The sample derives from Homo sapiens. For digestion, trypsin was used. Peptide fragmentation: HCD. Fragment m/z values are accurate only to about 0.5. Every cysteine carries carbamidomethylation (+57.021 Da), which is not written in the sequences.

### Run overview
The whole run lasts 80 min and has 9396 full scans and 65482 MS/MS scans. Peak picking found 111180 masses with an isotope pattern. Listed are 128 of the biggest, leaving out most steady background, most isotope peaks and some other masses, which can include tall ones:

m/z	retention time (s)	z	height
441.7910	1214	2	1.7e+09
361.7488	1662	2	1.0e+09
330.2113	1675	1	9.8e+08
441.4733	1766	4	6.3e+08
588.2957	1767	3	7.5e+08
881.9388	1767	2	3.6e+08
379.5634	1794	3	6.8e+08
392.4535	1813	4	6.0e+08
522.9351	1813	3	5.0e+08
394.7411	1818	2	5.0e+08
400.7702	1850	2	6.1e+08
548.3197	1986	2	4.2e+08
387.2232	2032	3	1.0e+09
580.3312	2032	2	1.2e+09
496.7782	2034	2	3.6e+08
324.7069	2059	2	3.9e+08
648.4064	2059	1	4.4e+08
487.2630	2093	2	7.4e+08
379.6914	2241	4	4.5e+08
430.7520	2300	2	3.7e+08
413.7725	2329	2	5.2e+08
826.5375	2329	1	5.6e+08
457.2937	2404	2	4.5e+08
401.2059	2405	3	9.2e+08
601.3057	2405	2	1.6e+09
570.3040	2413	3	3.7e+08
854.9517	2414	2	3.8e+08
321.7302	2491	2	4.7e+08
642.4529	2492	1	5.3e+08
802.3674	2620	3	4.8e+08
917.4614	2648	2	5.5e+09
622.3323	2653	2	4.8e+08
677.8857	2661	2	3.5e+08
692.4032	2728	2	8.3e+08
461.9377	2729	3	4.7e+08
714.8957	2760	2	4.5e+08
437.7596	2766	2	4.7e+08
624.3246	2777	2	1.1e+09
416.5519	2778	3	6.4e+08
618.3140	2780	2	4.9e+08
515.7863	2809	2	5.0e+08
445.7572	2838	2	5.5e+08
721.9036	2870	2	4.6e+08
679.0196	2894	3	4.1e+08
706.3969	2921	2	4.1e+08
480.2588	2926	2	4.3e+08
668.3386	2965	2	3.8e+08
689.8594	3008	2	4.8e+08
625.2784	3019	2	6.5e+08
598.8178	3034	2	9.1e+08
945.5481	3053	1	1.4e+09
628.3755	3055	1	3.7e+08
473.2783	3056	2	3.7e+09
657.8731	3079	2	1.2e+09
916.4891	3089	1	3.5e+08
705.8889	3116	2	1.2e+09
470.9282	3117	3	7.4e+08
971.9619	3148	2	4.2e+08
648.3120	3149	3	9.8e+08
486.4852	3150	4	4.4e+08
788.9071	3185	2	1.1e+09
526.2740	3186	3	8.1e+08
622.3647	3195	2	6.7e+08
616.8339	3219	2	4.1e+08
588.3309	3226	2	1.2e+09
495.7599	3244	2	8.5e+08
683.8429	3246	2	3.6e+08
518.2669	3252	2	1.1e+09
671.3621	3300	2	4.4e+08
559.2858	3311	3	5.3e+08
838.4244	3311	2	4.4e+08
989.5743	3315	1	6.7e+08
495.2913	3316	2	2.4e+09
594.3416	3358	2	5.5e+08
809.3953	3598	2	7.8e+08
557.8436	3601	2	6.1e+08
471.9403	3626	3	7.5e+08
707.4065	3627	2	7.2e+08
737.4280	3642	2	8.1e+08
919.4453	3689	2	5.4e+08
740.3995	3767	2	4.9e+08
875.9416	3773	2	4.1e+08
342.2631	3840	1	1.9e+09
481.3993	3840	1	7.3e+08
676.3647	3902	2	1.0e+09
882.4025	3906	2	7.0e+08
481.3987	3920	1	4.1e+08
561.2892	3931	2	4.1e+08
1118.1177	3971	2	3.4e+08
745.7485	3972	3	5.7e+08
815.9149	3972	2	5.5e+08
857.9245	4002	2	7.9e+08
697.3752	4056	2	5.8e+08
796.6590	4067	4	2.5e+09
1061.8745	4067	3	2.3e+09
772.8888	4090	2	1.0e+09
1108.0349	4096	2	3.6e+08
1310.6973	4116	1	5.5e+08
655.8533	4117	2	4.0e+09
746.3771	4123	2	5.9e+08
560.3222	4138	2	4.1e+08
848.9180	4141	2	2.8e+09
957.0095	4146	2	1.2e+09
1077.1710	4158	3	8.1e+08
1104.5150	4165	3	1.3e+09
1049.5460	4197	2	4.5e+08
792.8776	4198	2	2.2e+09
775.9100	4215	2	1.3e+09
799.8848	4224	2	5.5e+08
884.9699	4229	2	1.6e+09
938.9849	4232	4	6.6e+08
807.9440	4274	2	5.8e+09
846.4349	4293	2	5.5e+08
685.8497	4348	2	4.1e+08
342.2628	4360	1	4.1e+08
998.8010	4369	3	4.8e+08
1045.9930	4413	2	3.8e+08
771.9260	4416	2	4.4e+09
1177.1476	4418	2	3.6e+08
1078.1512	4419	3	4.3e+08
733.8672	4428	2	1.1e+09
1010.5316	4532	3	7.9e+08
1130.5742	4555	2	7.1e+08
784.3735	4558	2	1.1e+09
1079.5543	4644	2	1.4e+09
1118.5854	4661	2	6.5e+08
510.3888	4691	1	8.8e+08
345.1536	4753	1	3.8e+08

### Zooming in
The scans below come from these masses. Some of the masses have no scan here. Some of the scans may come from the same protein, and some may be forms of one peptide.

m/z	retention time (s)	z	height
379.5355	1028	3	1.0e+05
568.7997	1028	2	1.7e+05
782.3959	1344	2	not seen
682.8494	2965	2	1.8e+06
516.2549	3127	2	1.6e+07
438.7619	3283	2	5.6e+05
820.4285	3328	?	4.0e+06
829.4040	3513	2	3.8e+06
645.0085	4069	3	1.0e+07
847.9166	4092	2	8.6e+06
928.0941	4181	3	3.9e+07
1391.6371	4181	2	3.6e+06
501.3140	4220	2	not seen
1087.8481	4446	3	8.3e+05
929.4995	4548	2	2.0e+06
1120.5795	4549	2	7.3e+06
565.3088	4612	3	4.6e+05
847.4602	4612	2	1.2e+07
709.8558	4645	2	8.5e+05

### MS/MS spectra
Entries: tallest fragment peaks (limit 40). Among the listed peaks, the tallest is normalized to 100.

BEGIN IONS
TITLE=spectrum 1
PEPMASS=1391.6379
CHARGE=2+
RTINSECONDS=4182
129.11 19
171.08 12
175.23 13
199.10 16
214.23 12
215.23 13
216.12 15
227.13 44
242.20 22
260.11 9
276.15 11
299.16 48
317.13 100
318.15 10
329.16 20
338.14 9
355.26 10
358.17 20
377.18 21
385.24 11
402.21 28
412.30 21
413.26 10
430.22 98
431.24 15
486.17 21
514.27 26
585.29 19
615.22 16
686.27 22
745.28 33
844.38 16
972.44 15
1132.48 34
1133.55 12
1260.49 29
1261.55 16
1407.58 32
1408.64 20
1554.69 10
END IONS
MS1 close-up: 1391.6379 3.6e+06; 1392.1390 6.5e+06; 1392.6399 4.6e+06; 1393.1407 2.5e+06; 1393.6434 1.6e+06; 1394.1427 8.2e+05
What each peak is: 175.23: y1, 276.15: y2, 377.18: y3, 514.27: y4, 585.29: y5, 745.28: y6, 844.38: y7, 972.44: y8, 1132.48: y9, 1260.49: y10, 1407.58: y11, 1554.69: y12, 317.13: b3, 430.22: b4, 171.08: b2-H2O, 299.16: b3-H2O, 412.30: b4-H2O, 402.21: a4, 431.24: b4 13C, 1133.55: y9 13C, 1261.55: y10 13C, 1408.64: y11 13C
Candidates, best first:
1) TSQLIPEMQEAFFQCQVCAHTTR: secure, 99%

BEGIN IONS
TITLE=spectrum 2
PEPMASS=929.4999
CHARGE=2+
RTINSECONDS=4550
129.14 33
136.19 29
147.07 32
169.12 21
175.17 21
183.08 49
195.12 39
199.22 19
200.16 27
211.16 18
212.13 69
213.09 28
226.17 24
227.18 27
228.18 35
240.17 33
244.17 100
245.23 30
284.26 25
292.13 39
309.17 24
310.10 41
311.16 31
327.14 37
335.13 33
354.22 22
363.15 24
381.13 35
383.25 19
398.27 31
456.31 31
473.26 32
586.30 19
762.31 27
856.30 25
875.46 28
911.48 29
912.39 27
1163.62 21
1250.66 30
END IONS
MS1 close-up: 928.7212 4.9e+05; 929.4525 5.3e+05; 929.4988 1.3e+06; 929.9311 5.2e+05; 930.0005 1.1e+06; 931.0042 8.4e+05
What each peak is: 147.07: y1, 473.26: y4, 586.30: y5, 1163.62: y10, 1250.66: y11, 212.13: b2, 327.14: b3, 398.27: b4, 129.14: y1-H2O, 456.31: y4-NH3, 195.12: b2-NH3, 309.17: b3-H2O, 310.10: b3-NH3, 381.13: b4-NH3
Candidates, best first:
1) NPDAPISSTFELINVIK: secure, 99%

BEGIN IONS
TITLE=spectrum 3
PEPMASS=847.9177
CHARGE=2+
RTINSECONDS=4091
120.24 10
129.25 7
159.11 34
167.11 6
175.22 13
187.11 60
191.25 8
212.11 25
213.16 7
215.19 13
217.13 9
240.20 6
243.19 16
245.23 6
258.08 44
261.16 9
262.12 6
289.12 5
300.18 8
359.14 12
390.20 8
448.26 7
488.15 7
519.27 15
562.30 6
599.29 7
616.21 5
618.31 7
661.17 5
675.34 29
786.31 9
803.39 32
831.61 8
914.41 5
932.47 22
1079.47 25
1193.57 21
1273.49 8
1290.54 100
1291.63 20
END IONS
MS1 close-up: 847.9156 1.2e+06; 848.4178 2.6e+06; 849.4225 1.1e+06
What each peak is: 175.22: y1, 448.26: y3, 519.27: y4, 618.31: y5, 675.34: y6, 803.39: y7, 932.47: y8, 1079.47: y9, 1193.57: y10, 1290.54: y11, 187.11: b2, 258.08: b3, 616.21: b6, 786.31: y7-NH3, 914.41: y8-H2O, 1273.49: y11-NH3, 240.20: b3-H2O, 599.29: b6-NH3, 159.11: a2, 120.24: imm F, 1291.63: y11 13C
Candidates, best first:
1) SVAFPNFEQGVACLR: secure, 99%

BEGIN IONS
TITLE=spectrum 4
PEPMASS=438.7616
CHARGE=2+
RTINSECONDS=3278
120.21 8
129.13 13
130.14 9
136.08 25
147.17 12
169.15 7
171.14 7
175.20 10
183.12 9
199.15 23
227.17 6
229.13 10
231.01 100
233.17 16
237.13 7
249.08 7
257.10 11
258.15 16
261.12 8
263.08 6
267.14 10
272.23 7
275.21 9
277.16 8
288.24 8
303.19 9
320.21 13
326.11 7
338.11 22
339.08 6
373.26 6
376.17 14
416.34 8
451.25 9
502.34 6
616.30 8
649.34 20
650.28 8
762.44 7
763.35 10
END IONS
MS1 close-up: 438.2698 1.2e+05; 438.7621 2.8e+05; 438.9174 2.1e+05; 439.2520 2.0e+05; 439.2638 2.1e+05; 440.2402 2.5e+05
What each peak is: 147.17: y1, 275.21: y2, 616.30: y5, 763.35: y6, 261.12: b2, 376.17: b3, 129.13: y1-H2O, 257.10: y2-H2O, 258.15: y2-NH3, 373.26: y6-H2O++, 233.17: a2, 120.21: imm F
Candidates, best first:
1) LFDLIQK: favoured, 75%
2) LLDFLQK: outside chance, 10%
3) something unlisted: outside chance, 15%

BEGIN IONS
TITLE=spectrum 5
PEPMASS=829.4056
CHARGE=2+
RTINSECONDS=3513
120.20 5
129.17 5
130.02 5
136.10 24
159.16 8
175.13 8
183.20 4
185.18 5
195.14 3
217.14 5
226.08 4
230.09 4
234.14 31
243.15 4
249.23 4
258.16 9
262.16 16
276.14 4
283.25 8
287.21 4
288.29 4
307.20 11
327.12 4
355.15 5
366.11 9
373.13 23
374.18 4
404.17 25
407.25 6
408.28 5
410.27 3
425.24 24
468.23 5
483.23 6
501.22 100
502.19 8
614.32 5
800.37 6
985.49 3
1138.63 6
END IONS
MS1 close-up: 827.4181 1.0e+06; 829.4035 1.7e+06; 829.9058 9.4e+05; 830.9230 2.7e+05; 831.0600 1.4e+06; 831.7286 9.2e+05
What each peak is: 307.20: y2, 404.17: y3, 501.22: y4, 614.32: y5, 800.37: y7, 985.49: y9, 262.16: b2, 425.24: b3, 129.17: y1-H2O, 130.02: y1-NH3, 483.23: y4-H2O, 407.25: b3-H2O, 234.14: a2, 120.20: imm F, 136.10: imm Y, 502.19: y4 13C
Candidates, best first:
1) NFYFTGQSVIPPCK: secure, 99%

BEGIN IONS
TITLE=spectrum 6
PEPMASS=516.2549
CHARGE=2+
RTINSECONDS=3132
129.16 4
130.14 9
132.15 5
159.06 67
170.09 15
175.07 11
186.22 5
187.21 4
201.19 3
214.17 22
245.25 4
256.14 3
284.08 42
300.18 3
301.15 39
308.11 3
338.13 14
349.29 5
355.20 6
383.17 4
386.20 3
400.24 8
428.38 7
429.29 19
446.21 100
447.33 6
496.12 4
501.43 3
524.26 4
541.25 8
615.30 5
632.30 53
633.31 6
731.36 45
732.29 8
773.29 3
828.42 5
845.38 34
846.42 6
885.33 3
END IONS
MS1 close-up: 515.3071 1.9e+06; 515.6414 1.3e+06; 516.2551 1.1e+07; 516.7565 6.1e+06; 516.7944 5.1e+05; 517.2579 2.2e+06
What each peak is: 175.07: y1, 349.29: y3, 446.21: y4, 632.30: y5, 731.36: y6, 845.38: y7, 301.15: b2, 400.24: b3, 615.30: y5-NH3, 828.42: y7-NH3, 284.08: b2-NH3, 383.17: b3-NH3, 447.33: y4 13C, 633.31: y5 13C, 732.29: y6 13C, 846.42: y7 13C
Candidates, best first:
1) WNVWPSSR: secure, 99%

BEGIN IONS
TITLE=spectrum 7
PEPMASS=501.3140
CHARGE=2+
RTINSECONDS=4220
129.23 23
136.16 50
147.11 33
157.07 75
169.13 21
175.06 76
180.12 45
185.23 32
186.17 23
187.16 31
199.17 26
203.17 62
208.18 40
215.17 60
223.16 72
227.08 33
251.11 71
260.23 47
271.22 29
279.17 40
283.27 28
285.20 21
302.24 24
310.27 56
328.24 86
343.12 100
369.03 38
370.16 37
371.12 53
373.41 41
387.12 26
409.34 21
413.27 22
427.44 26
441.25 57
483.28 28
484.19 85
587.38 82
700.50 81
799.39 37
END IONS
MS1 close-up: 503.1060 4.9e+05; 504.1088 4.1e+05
What each peak is: 147.11: y1, 260.23: y2, 373.41: y3, 587.38: y5, 700.50: y6, 203.17: b2, 302.24: b3, 175.06: a2, 285.20: y5-H2O++ or b3-NH3
Candidates, best first:
1) SDVLTLLIK: secure, 98%

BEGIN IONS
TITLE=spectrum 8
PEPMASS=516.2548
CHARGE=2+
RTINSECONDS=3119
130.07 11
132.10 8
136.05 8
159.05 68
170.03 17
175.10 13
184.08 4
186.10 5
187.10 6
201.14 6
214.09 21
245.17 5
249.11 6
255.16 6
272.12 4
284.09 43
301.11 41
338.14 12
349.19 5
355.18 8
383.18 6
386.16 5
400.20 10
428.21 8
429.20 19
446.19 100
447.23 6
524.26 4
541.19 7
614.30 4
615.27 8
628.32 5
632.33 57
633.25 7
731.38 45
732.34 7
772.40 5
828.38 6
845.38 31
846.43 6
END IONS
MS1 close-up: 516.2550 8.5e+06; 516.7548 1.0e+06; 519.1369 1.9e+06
The same precursor as scan 6 and at about the same time. Shared peaks include that scan's b2, b3, y1, y3, y4, y5, y6 and y7.
What each peak is: 175.10: y1, 349.19: y3, 446.19: y4, 632.33: y5, 731.38: y6, 845.38: y7, 301.11: b2, 400.20: b3, 245.17: y2-NH3, 428.21: y4-H2O, 429.20: y4-NH3, 614.30: y5-H2O, 615.27: y5-NH3, 828.38: y7-NH3, 284.09: b2-NH3, 383.18: b3-NH3, 447.23: y4 13C, 633.25: y5 13C, 732.34: y6 13C, 846.43: y7 13C
Candidates, best first:
1) WNVWPSSR: secure, 99%

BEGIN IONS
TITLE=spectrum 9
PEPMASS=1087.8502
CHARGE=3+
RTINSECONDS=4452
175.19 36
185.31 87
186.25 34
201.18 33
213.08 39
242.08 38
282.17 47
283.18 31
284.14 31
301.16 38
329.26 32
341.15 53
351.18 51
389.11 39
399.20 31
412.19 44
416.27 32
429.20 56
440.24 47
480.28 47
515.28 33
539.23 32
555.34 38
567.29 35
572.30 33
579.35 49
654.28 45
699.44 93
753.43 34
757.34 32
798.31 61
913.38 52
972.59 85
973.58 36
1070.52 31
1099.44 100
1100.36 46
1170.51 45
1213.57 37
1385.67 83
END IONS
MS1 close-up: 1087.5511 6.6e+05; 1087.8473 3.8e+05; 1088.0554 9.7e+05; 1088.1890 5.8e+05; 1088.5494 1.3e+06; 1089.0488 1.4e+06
What each peak is: 175.19: y1, 567.29: y5, 654.28: y6, 753.43: y7, 913.38: y8, 1099.44: y10, 1170.51: y11, 1385.67: y13, 429.20: b4, 282.17: b3-H2O, 1100.36: y10 13C
Candidates, best first:
1) VSLEPSIMYNVTELNSVSQAGECVSTFGSR: probable, 90%

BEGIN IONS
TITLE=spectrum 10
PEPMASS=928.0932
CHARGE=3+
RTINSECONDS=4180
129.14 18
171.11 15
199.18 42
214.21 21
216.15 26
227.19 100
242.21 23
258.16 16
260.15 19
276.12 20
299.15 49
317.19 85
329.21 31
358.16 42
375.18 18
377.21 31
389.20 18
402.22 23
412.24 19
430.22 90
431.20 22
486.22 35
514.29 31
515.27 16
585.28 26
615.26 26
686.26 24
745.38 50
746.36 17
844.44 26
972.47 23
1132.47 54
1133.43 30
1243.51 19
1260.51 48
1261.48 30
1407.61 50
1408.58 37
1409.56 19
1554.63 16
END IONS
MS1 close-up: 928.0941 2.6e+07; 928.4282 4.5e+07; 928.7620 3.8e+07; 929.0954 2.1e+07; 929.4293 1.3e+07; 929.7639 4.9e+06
The same neutral mass as scan 1, in a different charge state and at about the same time. The peaks in common include scan 1's y5, y6, y7, y8, y9, y10, y11 and y12.
What each peak is: 276.12: y2, 377.21: y3, 514.29: y4, 585.28: y5, 745.38: y6, 844.44: y7, 972.47: y8, 1132.47: y9, 1260.51: y10, 1407.61: y11, 1554.63: y12, 317.19: b3, 430.22: b4, 615.26: b11++, 258.16: y2-H2O, 1243.51: y10-NH3, 171.11: b2-H2O, 299.15: b3-H2O, 412.24: b4-H2O, 402.22: a4, 431.20: b4 13C, 746.36: y6 13C, 1133.43: y9 13C, 1261.48: y10 13C, 1408.58: y11 13C
Candidates, best first:
1) TSQLIPEMQEAFFQCQVCAHTTR: secure, 99%

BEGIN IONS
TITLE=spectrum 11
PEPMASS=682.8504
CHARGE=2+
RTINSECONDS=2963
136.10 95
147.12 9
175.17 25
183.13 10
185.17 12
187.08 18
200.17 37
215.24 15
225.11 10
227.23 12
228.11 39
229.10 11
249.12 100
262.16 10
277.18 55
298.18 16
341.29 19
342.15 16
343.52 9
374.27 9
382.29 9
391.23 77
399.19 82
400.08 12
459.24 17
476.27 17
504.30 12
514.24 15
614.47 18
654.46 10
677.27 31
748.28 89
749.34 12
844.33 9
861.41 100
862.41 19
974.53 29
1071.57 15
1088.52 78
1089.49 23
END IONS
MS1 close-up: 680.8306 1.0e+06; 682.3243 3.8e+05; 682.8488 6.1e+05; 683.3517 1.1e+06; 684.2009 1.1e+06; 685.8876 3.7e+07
What each peak is: 175.17: y1, 262.16: y2, 399.19: y3, 514.24: y4, 677.27: y5, 748.28: y6, 861.41: y7, 974.53: y8, 1088.52: y9, 277.18: b2, 391.23: b3, 504.30: b4, 844.33: y7-NH3, 1071.57: y9-NH3, 374.27: b3-NH3, 249.12: a2, 476.27: a4, 400.08: y3 13C, 749.34: y6 13C, 862.41: y7 13C, 1089.49: y9 13C
Candidates, best first:
1) YINILAYDHSR: secure, 99%

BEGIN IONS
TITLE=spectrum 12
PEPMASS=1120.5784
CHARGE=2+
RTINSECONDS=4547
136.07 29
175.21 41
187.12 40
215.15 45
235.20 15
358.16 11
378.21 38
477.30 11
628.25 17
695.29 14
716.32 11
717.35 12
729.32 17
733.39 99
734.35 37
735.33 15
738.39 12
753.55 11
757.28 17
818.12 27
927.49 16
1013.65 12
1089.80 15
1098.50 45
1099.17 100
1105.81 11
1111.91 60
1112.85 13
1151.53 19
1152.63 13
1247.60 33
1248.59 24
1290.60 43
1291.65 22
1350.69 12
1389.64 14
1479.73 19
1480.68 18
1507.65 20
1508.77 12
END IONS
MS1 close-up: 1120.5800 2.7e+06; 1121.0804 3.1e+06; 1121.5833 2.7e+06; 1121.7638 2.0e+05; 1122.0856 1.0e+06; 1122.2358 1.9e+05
What each peak is: 175.21: y1, 733.39: y7, 1013.65: y18++, 215.15: b2, 378.21: b3, 477.30: b4, 628.25: b5, 757.28: b6, 1507.65: b13, 716.32: y7-NH3, 1247.60: b11-H2O, 187.12: a2, 729.32: a6, 927.49: a8, 1350.69: a12, 1479.73: a13, 1111.91: p-H2O++, 136.07: imm Y, 734.35: y7 13C, 1508.77: b13 13C
Candidates, best first:
1) TLYVEEVVPNVIEPSFGLGR + a sodium ion in place of a proton (+21.982 Da) (site open): uncertain, 40%
2) something unlisted: uncertain, 60%

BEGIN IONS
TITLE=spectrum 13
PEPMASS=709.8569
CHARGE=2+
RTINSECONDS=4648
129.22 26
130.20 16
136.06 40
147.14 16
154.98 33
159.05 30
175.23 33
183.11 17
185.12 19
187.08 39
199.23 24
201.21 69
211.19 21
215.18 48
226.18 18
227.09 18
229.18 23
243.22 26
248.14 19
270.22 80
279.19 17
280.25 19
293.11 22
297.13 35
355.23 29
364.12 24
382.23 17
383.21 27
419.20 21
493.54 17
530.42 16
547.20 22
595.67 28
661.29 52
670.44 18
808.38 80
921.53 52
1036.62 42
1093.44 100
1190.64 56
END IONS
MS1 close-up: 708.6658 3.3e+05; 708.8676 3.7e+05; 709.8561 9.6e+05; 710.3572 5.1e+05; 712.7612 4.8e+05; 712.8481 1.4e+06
What each peak is: 175.23: y1, 419.20: y3, 547.20: y4, 661.29: y5, 808.38: y6, 921.53: y7, 1036.62: y8, 1093.44: y9, 1190.64: y10, 229.18: b2, 383.21: b4, 530.42: y4-NH3, 211.19: b2-H2O, 201.21: a2, 355.23: a4
Candidates, best first:
1) DLPGDLFNQLMR: secure, 99%

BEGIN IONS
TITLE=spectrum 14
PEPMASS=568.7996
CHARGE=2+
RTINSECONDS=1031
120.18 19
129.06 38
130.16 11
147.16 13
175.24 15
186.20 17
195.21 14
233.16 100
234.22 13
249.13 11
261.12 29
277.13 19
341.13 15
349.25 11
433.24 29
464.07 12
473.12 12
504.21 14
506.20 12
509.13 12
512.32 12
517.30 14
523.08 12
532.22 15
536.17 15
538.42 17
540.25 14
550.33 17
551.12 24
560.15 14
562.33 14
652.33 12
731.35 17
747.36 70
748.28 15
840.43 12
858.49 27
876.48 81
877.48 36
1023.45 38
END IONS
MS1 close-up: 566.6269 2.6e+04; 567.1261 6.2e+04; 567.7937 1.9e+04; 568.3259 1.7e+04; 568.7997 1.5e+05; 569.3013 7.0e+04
What each peak is: 147.16: y1, 433.24: y4, 562.33: y5, 747.36: y7, 876.48: y8, 1023.45: y9, 512.32: y9++, 261.12: b2, 129.06: y1-H2O, 233.16: a2, 120.18: imm F, 748.28: y7 13C, 877.48: y8 13C
Candidates, best first:
1) LFEGQETGKK: secure, 99%

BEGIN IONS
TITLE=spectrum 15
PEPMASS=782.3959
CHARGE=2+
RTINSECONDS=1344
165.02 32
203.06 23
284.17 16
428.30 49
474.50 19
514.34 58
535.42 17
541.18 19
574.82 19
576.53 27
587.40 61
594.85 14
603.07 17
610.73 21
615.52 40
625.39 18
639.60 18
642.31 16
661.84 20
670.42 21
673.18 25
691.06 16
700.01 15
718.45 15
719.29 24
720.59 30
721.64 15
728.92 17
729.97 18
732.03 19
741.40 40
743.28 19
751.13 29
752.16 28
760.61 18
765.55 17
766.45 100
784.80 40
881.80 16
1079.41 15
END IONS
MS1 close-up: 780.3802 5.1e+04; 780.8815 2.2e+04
What each peak is: none made
Candidates, best first: no peptide assigned

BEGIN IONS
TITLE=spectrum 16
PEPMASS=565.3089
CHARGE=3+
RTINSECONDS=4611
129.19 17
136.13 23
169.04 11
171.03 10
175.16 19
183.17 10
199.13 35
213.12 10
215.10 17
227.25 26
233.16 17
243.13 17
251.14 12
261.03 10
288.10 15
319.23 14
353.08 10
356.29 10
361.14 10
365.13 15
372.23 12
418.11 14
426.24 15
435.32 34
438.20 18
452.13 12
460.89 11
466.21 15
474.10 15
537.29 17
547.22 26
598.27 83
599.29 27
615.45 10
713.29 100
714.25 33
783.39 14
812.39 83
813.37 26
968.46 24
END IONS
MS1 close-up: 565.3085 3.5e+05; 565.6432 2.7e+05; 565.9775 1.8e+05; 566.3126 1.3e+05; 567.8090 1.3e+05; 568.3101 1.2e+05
What each peak is: 175.16: y1, 288.10: y2, 435.32: y3, 713.29: y5, 812.39: y6, 968.46: y8, 227.25: b2, 783.39: b7, 199.13: a2, 598.27: y4 or b5, 136.13: imm Y, 714.25: y5 13C, 813.37: y6 13C
Candidates, best first:
1) LLLEEQGVVDYFLR: secure, 99%

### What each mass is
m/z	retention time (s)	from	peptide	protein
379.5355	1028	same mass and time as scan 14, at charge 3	LFEGQETGKK	GARS1
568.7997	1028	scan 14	LFEGQETGKK	GARS1
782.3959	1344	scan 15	unlabelled	-
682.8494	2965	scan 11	YINILAYDHSR	PTPRG
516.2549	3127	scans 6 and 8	WNVWPSSR	SEC23A (or a close relative)
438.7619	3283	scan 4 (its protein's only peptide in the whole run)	LFDLIQK (uncertain)	CLK1, if the peptide is right (rests on one peptide)
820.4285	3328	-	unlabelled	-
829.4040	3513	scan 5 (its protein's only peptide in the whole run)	NFYFTGQSVIPPCK	LCLAT1 (rests on one peptide)
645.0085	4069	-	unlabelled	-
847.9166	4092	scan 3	SVAFPNFEQGVACLR	AGPS
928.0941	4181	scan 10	TSQLIPEMQEAFFQCQVCAHTTR	MCM4
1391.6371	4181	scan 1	TSQLIPEMQEAFFQCQVCAHTTR	MCM4
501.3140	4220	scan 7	SDVLTLLIK	LONP1
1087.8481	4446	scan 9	VSLEPSIMYNVTELNSVSQAGECVSTFGSR	TRAPPC13
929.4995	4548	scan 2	NPDAPISSTFELINVIK	PTPRG
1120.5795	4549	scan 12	TLYVEEVVPNVIEPSFGLGR plus a sodium ion in place of a proton (+21.982 Da), site not determined (only a guess)	GARS1, if the peptide is right
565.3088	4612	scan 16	LLLEEQGVVDYFLR	CTPS1
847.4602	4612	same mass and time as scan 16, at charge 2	LLLEEQGVVDYFLR	CTPS1
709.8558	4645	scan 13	DLPGDLFNQLMR	TRAPPC13

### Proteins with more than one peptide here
- Scans 2 and 11: 2 peptides of Receptor-type tyrosine-protein phosphatase gamma (PTPRG, P23470). These scans cover residues 880-890 and 1321-1337 of its 1445 residues.
- Scans 9 and 13: 2 peptides of Trafficking protein particle complex subunit 13 (TRAPPC13, A5PLN9). These scans cover residues 36-47 and 211-240 of its 417 residues.